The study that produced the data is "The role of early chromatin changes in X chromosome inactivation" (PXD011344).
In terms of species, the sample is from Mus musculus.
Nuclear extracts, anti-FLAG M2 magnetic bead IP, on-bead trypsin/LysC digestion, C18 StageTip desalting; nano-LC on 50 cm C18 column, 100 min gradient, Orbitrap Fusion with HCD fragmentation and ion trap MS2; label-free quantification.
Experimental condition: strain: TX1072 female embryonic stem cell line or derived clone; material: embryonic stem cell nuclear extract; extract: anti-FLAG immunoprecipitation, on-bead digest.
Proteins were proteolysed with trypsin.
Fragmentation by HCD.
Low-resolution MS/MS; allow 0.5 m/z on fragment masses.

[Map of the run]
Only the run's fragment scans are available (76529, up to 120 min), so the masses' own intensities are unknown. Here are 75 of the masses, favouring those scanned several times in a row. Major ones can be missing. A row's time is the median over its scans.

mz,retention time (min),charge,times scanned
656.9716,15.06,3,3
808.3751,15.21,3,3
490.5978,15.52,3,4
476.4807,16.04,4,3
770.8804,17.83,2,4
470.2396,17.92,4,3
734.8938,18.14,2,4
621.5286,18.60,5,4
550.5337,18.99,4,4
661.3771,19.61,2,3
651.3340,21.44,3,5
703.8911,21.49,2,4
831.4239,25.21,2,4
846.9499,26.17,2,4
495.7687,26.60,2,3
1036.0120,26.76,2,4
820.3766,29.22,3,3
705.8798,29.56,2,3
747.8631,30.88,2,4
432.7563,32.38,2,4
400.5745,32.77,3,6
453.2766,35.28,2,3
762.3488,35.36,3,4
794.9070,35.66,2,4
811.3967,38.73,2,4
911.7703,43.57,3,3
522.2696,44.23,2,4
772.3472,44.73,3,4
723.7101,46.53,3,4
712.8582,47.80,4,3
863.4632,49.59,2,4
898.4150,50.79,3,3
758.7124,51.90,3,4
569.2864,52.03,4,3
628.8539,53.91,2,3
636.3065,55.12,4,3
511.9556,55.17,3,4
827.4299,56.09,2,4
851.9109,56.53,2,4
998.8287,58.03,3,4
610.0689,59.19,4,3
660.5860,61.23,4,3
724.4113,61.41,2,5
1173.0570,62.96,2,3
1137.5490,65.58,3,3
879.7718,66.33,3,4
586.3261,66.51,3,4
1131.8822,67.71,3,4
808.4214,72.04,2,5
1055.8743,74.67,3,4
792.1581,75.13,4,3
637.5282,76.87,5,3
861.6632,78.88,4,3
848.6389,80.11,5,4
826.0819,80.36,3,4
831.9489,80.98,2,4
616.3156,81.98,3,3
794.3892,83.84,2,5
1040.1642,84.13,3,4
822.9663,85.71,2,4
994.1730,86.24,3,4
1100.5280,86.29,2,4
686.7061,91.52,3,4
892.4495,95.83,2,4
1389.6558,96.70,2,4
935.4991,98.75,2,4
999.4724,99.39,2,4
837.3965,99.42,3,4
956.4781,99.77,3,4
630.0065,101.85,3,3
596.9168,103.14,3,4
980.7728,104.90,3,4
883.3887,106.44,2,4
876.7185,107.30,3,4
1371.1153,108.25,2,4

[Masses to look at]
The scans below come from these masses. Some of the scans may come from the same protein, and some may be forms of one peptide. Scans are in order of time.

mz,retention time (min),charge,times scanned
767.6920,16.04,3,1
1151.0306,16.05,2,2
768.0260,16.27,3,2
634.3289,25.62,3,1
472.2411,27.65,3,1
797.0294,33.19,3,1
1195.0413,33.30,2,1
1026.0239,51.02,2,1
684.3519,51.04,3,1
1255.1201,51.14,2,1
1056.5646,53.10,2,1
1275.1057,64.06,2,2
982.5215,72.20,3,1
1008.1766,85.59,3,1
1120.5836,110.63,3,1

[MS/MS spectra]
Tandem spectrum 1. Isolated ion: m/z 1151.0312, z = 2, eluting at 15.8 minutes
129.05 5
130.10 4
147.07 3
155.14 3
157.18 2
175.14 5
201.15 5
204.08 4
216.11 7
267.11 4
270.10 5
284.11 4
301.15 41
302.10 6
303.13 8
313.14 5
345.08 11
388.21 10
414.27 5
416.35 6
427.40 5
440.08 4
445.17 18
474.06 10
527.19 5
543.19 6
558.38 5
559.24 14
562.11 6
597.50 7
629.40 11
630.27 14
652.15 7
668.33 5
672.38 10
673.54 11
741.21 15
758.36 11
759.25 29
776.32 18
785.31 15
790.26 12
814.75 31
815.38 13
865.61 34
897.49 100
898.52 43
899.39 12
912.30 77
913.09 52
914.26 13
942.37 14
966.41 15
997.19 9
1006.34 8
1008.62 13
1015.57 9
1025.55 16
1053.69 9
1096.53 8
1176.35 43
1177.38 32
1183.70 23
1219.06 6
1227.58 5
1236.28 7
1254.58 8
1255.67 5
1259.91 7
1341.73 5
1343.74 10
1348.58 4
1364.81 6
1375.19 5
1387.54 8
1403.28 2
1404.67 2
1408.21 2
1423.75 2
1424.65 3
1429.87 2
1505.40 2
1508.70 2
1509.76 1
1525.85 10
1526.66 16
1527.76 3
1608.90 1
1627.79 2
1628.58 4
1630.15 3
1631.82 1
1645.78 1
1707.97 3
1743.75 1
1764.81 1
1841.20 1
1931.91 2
Annotated peaks: y1 = 147.07, y2 = 204.08, y3 = 301.15, y4 = 388.21, y5 = 445.17, y6 = 559.24, y7 = 672.38, y9 = 897.49, y10 = 1025.55, y11 = 1096.53, y12 = 1183.70, y13 = 1254.58, y14 = 1341.73, y16 = 1525.85, b4 = 345.08, b5 = 474.06, b8 = 776.32, b15 = 1404.67, y1-H2O = 129.05, y3-NH3 = 284.11, y10-NH3 = 1008.62, y16-NH3 = 1508.70, y17-H2O = 1608.90, b6-H2O = 543.19, b8-H2O = 758.36, b8-NH3 = 759.25, b10-H2O = 942.37, b15-NH3 = 1387.54, y9 13C = 898.52, y13 13C = 1255.67, y16-NH3 13C = 1509.76
Proposed peptides:
1. GSEAESNTPSSASAQPQLNGSPGK, 99%
From: Protein Shroom3 (Shroom3, Q9QXN0)

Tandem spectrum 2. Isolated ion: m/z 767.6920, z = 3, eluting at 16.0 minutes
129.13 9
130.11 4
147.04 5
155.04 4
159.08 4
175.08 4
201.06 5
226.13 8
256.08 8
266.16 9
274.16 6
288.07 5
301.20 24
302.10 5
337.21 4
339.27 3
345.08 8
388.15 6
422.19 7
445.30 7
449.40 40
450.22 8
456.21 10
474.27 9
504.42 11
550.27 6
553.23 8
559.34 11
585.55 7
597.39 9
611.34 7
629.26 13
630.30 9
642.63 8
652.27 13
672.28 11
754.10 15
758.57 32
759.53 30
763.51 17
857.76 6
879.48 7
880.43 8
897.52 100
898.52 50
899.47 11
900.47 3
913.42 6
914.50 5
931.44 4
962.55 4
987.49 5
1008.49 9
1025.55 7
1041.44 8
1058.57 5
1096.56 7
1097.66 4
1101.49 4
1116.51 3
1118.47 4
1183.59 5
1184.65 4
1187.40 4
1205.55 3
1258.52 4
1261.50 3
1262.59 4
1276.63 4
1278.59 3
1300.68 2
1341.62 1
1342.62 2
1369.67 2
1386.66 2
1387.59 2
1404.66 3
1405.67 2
The same neutral mass as scan 1, at another charge and at about the same time. Recurring here: that scan's y5, y6, y7, y9, y10, y11, y12 and y14.
Annotated peaks: y1 = 147.04, y3 = 301.20, y4 = 388.15, y5 = 445.30, y6 = 559.34, y7 = 672.28, y9 = 897.52, y9++ = 449.40, y10 = 1025.55, y11 = 1096.56, y12 = 1183.59, y14 = 1341.62, y16++ = 763.51, b3 = 274.16, b4 = 345.08, b5 = 474.27, b12 = 1118.47, b13 = 1205.55, b14 = 1276.63, b15 = 1404.66, y1-H2O = 129.13, y9-H2O = 879.48, y9-NH3 = 880.43, y10-NH3 = 1008.49, b3-H2O = 256.08, b5-H2O = 456.21, b12-NH3 = 1101.49, b14-H2O = 1258.52, b15-H2O = 1386.66, y9 13C = 898.52, y11 13C = 1097.66, y12 13C = 1184.65, b15 13C = 1405.67
Proposed peptides:
1. GSEAESNTPSSASAQPQLNGSPGK, 99%
From: Protein Shroom3 (Shroom3, Q9QXN0)

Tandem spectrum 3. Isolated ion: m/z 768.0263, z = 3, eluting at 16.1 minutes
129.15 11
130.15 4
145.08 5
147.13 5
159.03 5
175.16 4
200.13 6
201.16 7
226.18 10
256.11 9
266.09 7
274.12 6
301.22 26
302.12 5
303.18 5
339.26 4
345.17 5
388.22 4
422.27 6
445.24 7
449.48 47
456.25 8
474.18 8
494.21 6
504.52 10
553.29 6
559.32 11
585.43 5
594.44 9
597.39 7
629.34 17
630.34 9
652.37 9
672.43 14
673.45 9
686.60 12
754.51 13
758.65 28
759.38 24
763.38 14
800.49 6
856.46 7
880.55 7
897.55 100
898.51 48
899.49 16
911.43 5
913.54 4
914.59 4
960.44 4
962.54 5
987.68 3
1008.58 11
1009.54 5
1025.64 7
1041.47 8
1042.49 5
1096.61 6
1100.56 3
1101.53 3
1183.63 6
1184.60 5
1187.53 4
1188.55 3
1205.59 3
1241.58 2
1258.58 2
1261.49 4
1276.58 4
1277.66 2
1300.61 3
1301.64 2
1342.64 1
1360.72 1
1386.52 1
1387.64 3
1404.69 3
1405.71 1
Annotated peaks: y1 = 147.13, y3 = 301.22, y4 = 388.22, y5 = 445.24, y6 = 559.32, y7 = 672.43, y8 = 800.49, y9 = 897.55, y9++ = 449.48, y10 = 1025.64, y11 = 1096.61, y12 = 1183.63, y16++ = 763.38, y19++ = 914.59, b2 = 145.08, b3 = 274.12, b4 = 345.17, b5 = 474.18, b10 = 960.44, b13 = 1205.59, b14 = 1276.58, b15 = 1404.69, y1-H2O = 129.15, y9-NH3 = 880.55, y10-NH3 = 1008.58, y16-H2O++ = 754.51, b3-H2O = 256.11, b5-H2O = 456.25, b8-NH3 = 759.38, b9-NH3 = 856.46, b12-H2O = 1100.56, b13-H2O = 1187.53, b13-H2O++ = 594.44, b14-H2O = 1258.58, y9 13C = 898.51, y10-NH3 13C = 1009.54, b12-H2O 13C = 1101.53, y12 13C = 1184.60, b13-H2O 13C = 1188.55, b14 13C = 1277.66, b15 13C = 1405.71
Proposed peptides:
1. GSEAESNTPSSASAQPQLNGSPGK at M+1, 99%
From: Protein Shroom3 (Shroom3, Q9QXN0)

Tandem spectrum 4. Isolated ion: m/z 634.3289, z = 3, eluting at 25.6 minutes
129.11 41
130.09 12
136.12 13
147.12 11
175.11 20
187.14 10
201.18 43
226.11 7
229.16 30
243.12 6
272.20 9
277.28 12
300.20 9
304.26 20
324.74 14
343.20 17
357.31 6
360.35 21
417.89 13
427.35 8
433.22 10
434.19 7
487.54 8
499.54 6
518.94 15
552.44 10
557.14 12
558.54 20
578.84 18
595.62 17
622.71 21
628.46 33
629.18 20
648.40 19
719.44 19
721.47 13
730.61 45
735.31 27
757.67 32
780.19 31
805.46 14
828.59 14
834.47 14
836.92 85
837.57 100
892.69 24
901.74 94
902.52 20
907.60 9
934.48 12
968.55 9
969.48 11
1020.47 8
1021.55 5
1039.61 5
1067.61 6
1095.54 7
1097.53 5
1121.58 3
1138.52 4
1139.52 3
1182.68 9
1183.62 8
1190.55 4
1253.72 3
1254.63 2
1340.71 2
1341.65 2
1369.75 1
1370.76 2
Annotated peaks: y1 = 175.11, y2 = 304.26, y3 = 433.22, y5 = 648.40, y5++ = 324.74, y6 = 719.44, y6++ = 360.35, y7 = 834.47, y7++ = 417.89, y9 = 1020.47, y11 = 1190.55, y13++ = 730.61, y13+++ = 487.54, y14++ = 780.19, y15++ = 836.92, y16++ = 901.74, b2 = 229.16, b3 = 343.20, b10 = 1067.61, b11 = 1182.68, b12 = 1253.72, b13 = 1340.71, b14++ = 735.31, y13-H2O++ = 721.47, y16-H2O++ = 892.69, a2 = 201.18, a10 = 1039.61, y15+++ or y10-H2O++ = 558.54, prec-H2O+++ = 628.46, y9 13C = 1021.55, b12 13C = 1254.63, b13 13C = 1341.65
Proposed peptides:
1. VENVLRGLGEDASKEER, 99%
From: Protein Shroom3 (Shroom3, Q9QXN0)

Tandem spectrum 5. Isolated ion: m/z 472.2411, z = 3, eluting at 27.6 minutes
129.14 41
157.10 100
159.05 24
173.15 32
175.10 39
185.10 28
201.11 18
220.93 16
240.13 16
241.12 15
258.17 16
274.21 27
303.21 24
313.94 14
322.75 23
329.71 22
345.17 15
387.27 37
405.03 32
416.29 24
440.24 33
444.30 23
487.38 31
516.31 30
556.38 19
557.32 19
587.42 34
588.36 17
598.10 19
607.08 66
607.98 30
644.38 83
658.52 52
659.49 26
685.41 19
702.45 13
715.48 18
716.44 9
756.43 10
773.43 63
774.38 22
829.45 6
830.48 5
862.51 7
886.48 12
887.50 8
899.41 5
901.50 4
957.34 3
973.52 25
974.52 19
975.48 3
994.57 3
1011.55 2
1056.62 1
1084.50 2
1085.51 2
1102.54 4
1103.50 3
Annotated peaks: y1 = 175.10, y2 = 303.21, y3 = 440.24, y3++ = 220.93, y4 = 587.42, y5 = 658.52, y5++ = 329.71, y6 = 773.43, y6++ = 387.27, y7 = 886.48, y8 = 973.52, y8++ = 487.38, y9 = 1102.54, b2 = 185.10, y9-H2O = 1084.50, y1-H2O or a2 = 157.10, y4 13C = 588.36, y5 13C = 659.49, y6 13C = 774.38, y7 13C = 887.50, y8 13C = 974.52, y9 13C = 1103.50
Proposed peptides:
1. ALQESIDAFHQR, 99%
From: FYVE, RhoGEF and PH domain-containing protein 4 (Fgd4, Q91ZT5)

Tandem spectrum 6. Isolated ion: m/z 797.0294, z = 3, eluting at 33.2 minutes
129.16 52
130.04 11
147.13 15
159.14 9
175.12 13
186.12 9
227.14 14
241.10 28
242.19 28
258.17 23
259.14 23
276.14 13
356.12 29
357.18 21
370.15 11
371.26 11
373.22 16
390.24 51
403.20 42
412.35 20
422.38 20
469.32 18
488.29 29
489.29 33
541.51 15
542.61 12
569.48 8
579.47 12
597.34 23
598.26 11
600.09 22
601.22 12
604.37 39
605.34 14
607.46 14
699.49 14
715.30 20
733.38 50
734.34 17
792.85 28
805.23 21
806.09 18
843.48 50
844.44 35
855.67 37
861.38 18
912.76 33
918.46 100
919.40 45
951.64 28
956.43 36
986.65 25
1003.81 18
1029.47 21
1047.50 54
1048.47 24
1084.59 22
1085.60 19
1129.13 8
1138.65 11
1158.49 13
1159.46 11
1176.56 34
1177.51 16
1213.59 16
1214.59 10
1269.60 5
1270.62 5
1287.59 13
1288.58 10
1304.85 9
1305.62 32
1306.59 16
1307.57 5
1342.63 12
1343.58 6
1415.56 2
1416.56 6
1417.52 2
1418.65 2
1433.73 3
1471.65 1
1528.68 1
Annotated peaks: y1 = 147.13, y2 = 276.14, y3 = 390.24, y4 = 489.29, y5 = 604.37, y6 = 733.38, y7 = 861.38, y8 = 918.46, y9 = 1047.50, y10 = 1176.56, y11 = 1305.62, y12 = 1433.73, y16++ = 951.64, y19++ = 1138.65, b2 = 242.19, b4 = 488.29, b7 = 843.48, b7++ = 422.38, b8 = 956.43, b9 = 1084.59, b10 = 1213.59, b10++ = 607.46, b11 = 1342.63, b12 = 1471.65, b13 = 1528.68, y1-H2O = 129.16, y2-H2O = 258.17, y3-NH3 = 373.22, y9-H2O = 1029.47, y10-H2O = 1158.49, y11-H2O = 1287.59, y12-H2O = 1415.56, y12-NH3 = 1416.56, y5 13C = 605.34, y6 13C = 734.34, y8 13C = 919.40, y9 13C = 1048.47, b9 13C = 1085.60, y10-H2O 13C = 1159.46, y10 13C = 1177.51, b10 13C = 1214.59, y11-H2O 13C = 1288.58, y11 13C = 1306.59, b11 13C = 1343.58, y12-NH3 13C = 1417.52
Proposed peptides:
1. IKDMPEELQEEEGQEDVNEK, 99%
From: Protein Shroom3 (Shroom3, Q9QXN0)

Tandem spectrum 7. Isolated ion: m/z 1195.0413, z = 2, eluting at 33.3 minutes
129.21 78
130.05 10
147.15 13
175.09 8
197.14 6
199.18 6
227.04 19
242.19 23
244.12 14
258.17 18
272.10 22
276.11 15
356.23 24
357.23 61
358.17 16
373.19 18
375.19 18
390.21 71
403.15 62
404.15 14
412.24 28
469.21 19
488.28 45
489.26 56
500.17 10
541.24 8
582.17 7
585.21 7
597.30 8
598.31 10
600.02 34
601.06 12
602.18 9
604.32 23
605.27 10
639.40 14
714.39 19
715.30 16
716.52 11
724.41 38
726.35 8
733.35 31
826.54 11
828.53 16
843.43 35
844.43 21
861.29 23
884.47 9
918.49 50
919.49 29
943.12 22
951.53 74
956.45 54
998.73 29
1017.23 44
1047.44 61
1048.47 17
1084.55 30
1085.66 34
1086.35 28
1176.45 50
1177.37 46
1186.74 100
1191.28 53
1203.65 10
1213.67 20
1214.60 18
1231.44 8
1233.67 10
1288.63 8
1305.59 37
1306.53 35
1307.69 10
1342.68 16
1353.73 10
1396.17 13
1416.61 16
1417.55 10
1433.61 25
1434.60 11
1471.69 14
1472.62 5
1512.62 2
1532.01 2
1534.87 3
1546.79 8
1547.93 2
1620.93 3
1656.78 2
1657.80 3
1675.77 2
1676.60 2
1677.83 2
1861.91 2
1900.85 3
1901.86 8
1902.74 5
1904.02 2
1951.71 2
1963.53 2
The same neutral mass as scan 6, at another charge and at about the same time. Shared peaks include that scan's y6, y7, y8, y9, y10, y11, y12 and y16++.
Annotated peaks: y1 = 147.15, y2 = 276.11, y3 = 390.21, y4 = 489.26, y5 = 604.32, y6 = 733.35, y7 = 861.29, y8 = 918.49, y9 = 1047.44, y10 = 1176.45, y11 = 1305.59, y12 = 1433.61, y13 = 1546.79, y14 = 1675.77, y16 = 1901.86, y16++ = 951.53, y17++ = 1017.23, b2 = 242.19, b3 = 357.23, b4 = 488.28, b5 = 585.21, b6 = 714.39, b7 = 843.43, b8 = 956.45, b9 = 1084.55, b10 = 1213.67, b11 = 1342.68, b12 = 1471.69, b14 = 1656.78, b16 = 1900.85, y1-H2O = 129.21, y2-H2O = 258.17, y3-NH3 = 373.19, y11-NH3 = 1288.63, y12-NH3 = 1416.61, y14-H2O = 1657.80, b3 13C = 358.17, y5 13C = 605.27, y8 13C = 919.49, y9 13C = 1048.47, y10 13C = 1177.37, b10 13C = 1214.60, y11 13C = 1306.53, y12-NH3 13C = 1417.55, y12 13C = 1434.60, b12 13C = 1472.62, y13 13C = 1547.93, y14 13C = 1676.60, y16 13C = 1902.74
Proposed peptides:
1. IKDMPEELQEEEGQEDVNEK, 99%
From: Protein Shroom3 (Shroom3, Q9QXN0)

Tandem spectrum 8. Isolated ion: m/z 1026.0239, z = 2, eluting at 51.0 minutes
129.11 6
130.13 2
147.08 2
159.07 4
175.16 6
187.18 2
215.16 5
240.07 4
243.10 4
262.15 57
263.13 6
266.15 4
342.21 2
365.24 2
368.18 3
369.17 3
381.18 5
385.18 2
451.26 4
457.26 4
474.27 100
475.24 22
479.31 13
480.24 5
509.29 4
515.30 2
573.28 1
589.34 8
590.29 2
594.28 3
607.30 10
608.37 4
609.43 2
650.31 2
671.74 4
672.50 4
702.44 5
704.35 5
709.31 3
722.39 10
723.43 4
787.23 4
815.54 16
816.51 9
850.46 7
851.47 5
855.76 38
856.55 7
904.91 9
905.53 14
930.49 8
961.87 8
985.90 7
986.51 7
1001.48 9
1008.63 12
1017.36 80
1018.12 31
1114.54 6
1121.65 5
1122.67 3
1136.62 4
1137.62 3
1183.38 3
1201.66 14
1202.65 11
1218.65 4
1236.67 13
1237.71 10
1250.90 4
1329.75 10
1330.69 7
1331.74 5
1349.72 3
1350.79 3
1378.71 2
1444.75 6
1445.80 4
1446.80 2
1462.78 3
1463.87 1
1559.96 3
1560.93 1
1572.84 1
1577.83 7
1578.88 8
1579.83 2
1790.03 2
Annotated peaks: y1 = 175.16, y2 = 262.15, y4 = 474.27, y6 = 702.44, y7 = 815.54, y8 = 930.49, y9 = 1001.48, y10 = 1114.54, y11 = 1201.66, y12 = 1329.75, y14 = 1572.84, y15++ = 855.76, y16++ = 904.91, y17++ = 961.87, b2 = 243.10, b3 = 342.21, b4 = 479.31, b5 = 607.30, b6 = 722.39, b7 = 850.46, b10 = 1121.65, b11 = 1236.67, b12 = 1349.72, b13 = 1462.78, b14 = 1577.83, b16 = 1790.03, y4-NH3 = 457.26, b6-H2O = 704.35, b11-H2O = 1218.65, b14-H2O = 1559.96, a2 = 215.16, a4 = 451.26, y5 or b5-H2O = 589.34, prec-H2O++ = 1017.36, y4 13C = 475.24, b4 13C = 480.24, b5 13C = 608.37, b6 13C = 723.43, y7 13C = 816.51, b7 13C = 851.47, b10 13C = 1122.67, y11 13C = 1202.65, b11 13C = 1237.71, y12 13C = 1330.69, b12 13C = 1350.79, b13 13C = 1463.87
Proposed peptides:
1. EIVHQDKSLADILDPDSR, 99%
From: Protein Shroom3 (Shroom3, Q9QXN0)

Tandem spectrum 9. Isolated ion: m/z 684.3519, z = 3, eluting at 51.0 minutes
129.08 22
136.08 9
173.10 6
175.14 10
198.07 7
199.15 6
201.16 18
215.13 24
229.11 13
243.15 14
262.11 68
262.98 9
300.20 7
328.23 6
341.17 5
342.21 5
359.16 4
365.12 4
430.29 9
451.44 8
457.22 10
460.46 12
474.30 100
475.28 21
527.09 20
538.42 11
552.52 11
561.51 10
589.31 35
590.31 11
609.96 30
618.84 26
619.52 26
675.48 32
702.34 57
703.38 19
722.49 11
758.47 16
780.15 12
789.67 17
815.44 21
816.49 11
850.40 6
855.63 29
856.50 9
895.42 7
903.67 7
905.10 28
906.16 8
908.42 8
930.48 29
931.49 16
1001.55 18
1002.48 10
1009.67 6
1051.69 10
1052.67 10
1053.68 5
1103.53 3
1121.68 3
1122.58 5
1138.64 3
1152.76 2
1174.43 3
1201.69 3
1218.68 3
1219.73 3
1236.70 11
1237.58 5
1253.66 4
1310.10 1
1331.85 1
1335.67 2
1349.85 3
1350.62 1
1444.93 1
The same neutral mass as scan 8, at another charge and at about the same time. Recurring here: that scan's y4, y6, y7, y8, y9, y11, y15++ and y16++.
Annotated peaks: y1 = 175.14, y2 = 262.11, y4 = 474.30, y5 = 589.31, y6 = 702.34, y7 = 815.44, y8 = 930.48, y9 = 1001.55, y11 = 1201.69, y15++ = 855.63, y16++ = 905.10, b2 = 243.15, b3 = 342.21, b6 = 722.49, b7 = 850.40, b10 = 1121.68, b10++ = 561.51, b11 = 1236.70, b11++ = 618.84, b12 = 1349.85, b12++ = 675.48, b14++ = 789.67, b16++ = 895.42, y3-H2O = 359.16, y4-NH3 = 457.22, b10-H2O = 1103.53, b10-H2O++ = 552.52, b11-H2O = 1218.68, b11-H2O++ = 609.96, a2 = 215.13, y4 13C = 475.28, y6 13C = 703.38, y7 13C = 816.49, y8 13C = 931.49, y9 13C = 1002.48, b11-H2O 13C = 1219.73, b11 13C = 1237.58
Proposed peptides:
1. EIVHQDKSLADILDPDSR, 99%
From: Protein Shroom3 (Shroom3, Q9QXN0)

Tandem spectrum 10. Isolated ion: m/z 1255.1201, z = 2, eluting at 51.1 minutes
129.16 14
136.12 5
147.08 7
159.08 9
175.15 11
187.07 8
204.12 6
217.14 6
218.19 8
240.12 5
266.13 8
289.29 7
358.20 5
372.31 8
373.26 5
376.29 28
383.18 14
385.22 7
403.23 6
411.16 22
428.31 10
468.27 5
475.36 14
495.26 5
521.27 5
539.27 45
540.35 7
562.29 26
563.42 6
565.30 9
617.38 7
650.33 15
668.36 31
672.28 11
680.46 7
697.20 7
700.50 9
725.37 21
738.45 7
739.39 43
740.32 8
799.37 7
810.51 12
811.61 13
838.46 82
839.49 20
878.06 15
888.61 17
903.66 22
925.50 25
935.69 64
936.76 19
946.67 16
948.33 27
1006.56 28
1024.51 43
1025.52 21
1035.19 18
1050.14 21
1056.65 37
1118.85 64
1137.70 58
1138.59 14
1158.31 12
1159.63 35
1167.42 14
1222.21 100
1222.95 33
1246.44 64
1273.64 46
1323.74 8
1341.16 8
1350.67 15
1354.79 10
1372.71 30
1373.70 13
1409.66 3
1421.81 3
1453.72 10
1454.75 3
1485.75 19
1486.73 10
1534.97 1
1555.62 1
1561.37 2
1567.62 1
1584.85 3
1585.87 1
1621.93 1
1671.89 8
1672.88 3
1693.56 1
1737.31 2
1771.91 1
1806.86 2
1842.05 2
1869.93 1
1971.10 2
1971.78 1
Annotated peaks: y1 = 147.08, y2 = 218.19, y3 = 289.29, y4 = 376.29, y5 = 475.36, y6 = 562.29, y7 = 725.37, y8 = 888.61, y10 = 1056.65, y11 = 1159.63, y12 = 1273.64, y13 = 1372.71, y14 = 1485.75, y15 = 1584.85, y16 = 1671.89, y18 = 1842.05, y20++ = 1050.14, y21++ = 1118.85, b2 = 159.08, b4 = 411.16, b5 = 539.27, b6 = 668.36, b7 = 739.39, b8 = 838.46, b9 = 925.50, b10 = 1024.51, b11 = 1137.70, b13 = 1350.67, b14 = 1453.72, b16 = 1621.93, b16++ = 811.61, y1-H2O = 129.16, y4-H2O = 358.20, y13-H2O = 1354.79, b5-H2O = 521.27, b6-H2O = 650.33, b10-H2O = 1006.56, a4 = 383.18, a8 = 810.51, prec-H2O++ = 1246.44, Y immonium = 136.12, b5 13C = 540.35, y6 13C = 563.42, b7 13C = 740.32, b8 13C = 839.49, b10 13C = 1025.52, b11 13C = 1138.59, y13 13C = 1373.70, b14 13C = 1454.75, y14 13C = 1486.73, y15 13C = 1585.87, y16 13C = 1672.88
Proposed peptides:
1. ASDHKEAVSVLVNCPAYYSVSAAK, 99%
From: Protein Shroom3 (Shroom3, Q9QXN0)

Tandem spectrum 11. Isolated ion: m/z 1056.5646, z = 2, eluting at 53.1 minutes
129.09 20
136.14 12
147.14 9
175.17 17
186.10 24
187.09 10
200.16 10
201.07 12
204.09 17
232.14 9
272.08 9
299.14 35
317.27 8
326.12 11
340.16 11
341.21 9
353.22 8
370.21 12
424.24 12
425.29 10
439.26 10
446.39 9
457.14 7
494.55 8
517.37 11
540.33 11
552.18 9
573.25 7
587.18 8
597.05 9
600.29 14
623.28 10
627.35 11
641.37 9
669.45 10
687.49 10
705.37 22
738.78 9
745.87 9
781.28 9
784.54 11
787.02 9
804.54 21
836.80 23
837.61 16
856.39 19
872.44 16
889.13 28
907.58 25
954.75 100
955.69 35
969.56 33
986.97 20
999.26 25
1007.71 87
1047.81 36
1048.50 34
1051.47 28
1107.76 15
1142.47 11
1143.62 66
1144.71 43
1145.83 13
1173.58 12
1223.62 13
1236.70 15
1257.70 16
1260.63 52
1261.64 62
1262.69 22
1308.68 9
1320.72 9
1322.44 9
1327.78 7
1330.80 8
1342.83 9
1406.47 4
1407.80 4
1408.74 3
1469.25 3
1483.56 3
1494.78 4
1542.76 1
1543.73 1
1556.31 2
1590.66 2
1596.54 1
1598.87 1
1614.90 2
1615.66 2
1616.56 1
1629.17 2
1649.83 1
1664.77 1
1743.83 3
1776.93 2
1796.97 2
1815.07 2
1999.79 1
Annotated peaks: y1 = 147.14, y2 = 204.09, y3 = 317.27, y4 = 446.39, y5 = 517.37, y7 = 705.37, y8 = 804.54, y11 = 1143.62, y16++ = 872.44, y17++ = 907.58, b2 = 186.10, b3 = 299.14, b4 = 370.21, b6 = 627.35, b8 = 856.39, b9 = 969.56, b12 = 1308.68, b13 = 1407.80, b14 = 1494.78, y1-H2O = 129.09, y6-H2O = 600.29, y17-NH3 = 1796.97, b4-NH3 = 353.22, b16-NH3 = 1649.83, prec-H2O++ = 1047.81, y11 13C = 1144.71, b13 13C = 1408.74
Proposed peptides:
1. NAIAKENDIPLEVSTAELGK, 99%
From: FYVE, RhoGEF and PH domain-containing protein 4 (Fgd4, Q91ZT5)

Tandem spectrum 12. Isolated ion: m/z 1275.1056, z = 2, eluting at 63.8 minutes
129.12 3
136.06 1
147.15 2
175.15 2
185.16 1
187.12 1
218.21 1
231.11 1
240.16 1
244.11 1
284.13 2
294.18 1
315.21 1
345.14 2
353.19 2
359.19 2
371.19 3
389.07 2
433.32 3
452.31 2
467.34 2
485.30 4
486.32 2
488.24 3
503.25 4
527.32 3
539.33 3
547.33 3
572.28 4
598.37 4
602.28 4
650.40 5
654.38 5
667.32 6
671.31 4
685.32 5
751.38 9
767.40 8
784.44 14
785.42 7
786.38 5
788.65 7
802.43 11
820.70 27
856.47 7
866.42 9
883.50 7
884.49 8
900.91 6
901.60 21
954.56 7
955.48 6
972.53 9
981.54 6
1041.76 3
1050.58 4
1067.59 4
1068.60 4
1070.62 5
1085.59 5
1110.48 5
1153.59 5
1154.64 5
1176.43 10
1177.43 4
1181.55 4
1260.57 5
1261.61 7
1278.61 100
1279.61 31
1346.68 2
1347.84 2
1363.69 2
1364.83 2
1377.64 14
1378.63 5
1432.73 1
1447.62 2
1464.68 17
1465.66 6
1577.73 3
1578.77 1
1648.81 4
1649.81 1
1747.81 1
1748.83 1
Annotated peaks: none made
Proposed peptides: unidentified

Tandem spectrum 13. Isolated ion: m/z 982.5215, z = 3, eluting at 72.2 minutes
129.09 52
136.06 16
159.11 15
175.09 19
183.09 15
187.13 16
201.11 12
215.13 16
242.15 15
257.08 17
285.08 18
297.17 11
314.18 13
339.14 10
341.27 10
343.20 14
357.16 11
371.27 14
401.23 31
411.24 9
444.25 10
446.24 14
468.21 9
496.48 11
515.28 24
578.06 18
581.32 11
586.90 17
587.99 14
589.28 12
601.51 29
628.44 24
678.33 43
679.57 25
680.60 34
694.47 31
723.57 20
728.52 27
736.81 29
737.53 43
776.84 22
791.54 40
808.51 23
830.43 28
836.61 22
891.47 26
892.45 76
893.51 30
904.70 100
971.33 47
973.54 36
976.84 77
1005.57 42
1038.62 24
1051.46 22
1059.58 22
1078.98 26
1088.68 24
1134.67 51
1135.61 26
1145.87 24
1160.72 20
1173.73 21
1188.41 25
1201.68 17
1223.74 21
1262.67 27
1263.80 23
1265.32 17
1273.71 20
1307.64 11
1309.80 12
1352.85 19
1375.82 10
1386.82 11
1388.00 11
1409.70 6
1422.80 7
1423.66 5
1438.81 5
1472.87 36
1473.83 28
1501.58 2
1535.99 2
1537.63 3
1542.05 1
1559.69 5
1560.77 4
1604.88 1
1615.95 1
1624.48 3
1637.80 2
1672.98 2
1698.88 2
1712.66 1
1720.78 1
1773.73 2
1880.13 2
Annotated peaks: y1 = 175.09, y3 = 401.23, y3++ = 201.11, y4 = 515.28, y5 = 678.33, y6 = 791.54, y7 = 892.45, y8 = 1005.57, y10 = 1262.67, y11 = 1375.82, y12 = 1472.87, y12++ = 736.81, y13 = 1559.69, y14 = 1672.98, y23++ = 1352.85, y24++ = 1409.70, b2 = 242.15, b3 = 371.27, b7 = 830.43, b9 = 1059.58, b10++ = 586.90, b11 = 1273.71, b12 = 1386.82, b13++ = 737.53, b17++ = 971.33, a3 = 343.20, y9 or b20++ = 1134.67, prec-H2O+++ = 976.84, Y immonium = 136.06, y7 13C = 893.51, y10 13C = 1263.80, b12 13C = 1388.00, y13 13C = 1560.77
Proposed peptides:
1. KIEQDTDTKITISPLQELTLYNPER, 99%
From: Insulin-like growth factor 2 mRNA-binding protein 3 (Igf2bp3, Q9CPN8)

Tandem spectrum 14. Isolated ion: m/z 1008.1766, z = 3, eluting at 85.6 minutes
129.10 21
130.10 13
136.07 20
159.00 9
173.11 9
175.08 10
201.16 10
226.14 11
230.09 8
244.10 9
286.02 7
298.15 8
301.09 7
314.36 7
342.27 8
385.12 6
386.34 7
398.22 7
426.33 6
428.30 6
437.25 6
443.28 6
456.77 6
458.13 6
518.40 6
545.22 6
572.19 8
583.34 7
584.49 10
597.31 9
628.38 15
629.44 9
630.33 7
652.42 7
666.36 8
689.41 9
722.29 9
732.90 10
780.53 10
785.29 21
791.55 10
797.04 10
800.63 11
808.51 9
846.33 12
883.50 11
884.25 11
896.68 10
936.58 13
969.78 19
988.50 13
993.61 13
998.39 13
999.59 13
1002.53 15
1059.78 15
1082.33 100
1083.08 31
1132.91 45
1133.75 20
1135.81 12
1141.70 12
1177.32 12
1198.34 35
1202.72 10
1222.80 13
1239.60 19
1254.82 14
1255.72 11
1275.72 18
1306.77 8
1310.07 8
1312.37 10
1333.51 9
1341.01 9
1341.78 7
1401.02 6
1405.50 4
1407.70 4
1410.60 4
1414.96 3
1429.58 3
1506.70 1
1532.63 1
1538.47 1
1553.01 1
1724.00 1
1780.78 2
Annotated peaks: y1 = 175.08, y3++ = 230.09, y10++ = 584.49, y12 = 1429.58, y13++ = 797.04, y16++ = 969.78, y17+++ = 689.41, y18++ = 1082.33, y19++ = 1132.91, y20++ = 1198.34, y21++ = 1254.82, y22++ = 1312.37, y23++ = 1341.01, b6 = 628.38, b12 = 1333.51, prec-H2O+++ = 1002.53, Y immonium = 136.07
Proposed peptides:
1. VDQGDLMTPQFTPYYVAPQVLEAQRR, 99%
From: MAP kinase-activated protein kinase 5 (Mapkapk5, O54992)

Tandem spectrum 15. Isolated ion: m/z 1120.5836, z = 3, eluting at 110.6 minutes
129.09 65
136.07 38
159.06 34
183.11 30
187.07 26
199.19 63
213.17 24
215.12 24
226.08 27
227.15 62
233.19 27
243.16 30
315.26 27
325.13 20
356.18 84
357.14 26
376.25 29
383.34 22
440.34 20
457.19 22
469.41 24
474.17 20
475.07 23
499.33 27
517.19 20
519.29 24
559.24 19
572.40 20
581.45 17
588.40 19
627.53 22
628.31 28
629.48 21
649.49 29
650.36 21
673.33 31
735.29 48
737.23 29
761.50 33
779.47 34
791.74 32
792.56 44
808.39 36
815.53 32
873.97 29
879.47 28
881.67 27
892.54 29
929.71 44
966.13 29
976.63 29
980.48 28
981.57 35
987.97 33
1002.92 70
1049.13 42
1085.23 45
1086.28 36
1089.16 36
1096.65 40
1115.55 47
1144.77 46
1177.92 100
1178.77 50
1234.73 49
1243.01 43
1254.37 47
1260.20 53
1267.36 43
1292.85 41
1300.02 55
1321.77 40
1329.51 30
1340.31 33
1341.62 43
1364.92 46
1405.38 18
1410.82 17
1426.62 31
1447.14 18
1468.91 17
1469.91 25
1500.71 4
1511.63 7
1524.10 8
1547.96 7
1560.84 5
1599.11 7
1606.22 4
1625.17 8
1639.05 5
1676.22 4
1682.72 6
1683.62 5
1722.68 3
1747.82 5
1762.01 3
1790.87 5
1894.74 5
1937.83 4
Annotated peaks: y3++ = 187.07, y5 = 559.24, y8 = 929.71, y13 = 1469.91, y14++ = 792.56, y15 = 1682.72, y19++ = 1085.23, y21++ = 1177.92, y22++ = 1234.73, y23++ = 1300.02, y24++ = 1364.92, b2 = 227.15, b3 = 356.18, b4 = 469.41, b6 = 761.50, b7 = 892.54, y1-H2O = 129.09, a2 = 199.19, Y immonium = 136.07, b3 13C = 357.14, y15 13C = 1683.62
Proposed peptides:
1. LLEIYEMLGEEEDIVNPSNELIKEGQ[+0.9840]ILK, 60%
2. LLEIYEMLGEEEDIVNPSN[+0.9840]ELIKEGQILK, 10%
3. LLEIYEMLGEEEDIVN[+0.9840]PSNELIKEGQILK, 10%
4. something else, 20%
From: FYVE, RhoGEF and PH domain-containing protein 4 (Fgd4, Q91ZT5), if the peptide is right

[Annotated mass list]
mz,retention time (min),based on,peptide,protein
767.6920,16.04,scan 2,GSEAESNTPSSASAQPQLNGSPGK,Shroom3
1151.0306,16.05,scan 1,GSEAESNTPSSASAQPQLNGSPGK,Shroom3
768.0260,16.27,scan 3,GSEAESNTPSSASAQPQLNGSPGK at M+1,Shroom3
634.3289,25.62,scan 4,VENVLRGLGEDASKEER,Shroom3
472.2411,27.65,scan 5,ALQESIDAFHQR,Fgd4
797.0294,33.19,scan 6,IKDMPEELQEEEGQEDVNEK,Shroom3
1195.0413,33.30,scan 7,IKDMPEELQEEEGQEDVNEK,Shroom3
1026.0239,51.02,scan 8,EIVHQDKSLADILDPDSR,Shroom3
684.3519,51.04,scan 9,EIVHQDKSLADILDPDSR,Shroom3
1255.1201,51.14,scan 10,ASDHKEAVSVLVNCPAYYSVSAAK,Shroom3
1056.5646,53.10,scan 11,NAIAKENDIPLEVSTAELGK,Fgd4
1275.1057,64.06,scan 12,no label,-
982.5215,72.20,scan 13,KIEQDTDTKITISPLQELTLYNPER,Igf2bp3
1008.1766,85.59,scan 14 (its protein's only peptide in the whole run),VDQGDLMTPQFTPYYVAPQVLEAQRR,Mapkapk5 (rests on one peptide)
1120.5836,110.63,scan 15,LLEIYEMLGEEEDIVNPSNELIKEGQ[+0.9840]ILK (uncertain),"Fgd4, if the peptide is right"

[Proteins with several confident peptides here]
- Scans 1, 2, 3, 4, 6, 7, 8, 9 and 10: 5 peptides of Protein Shroom3 (Shroom3, Q9QXN0). These scans cover residues 1597-1620, 1664-1681, 1723-1746, 1753-1772 and 1848-1864 of its 1986 residues.
- Scans 5 and 11: 2 peptides of FYVE, RhoGEF and PH domain-containing protein 4 (Fgd4, Q91ZT5). These scans cover residues 515-526 and 532-551 of its 766 residues. Scan 15 may belong here too.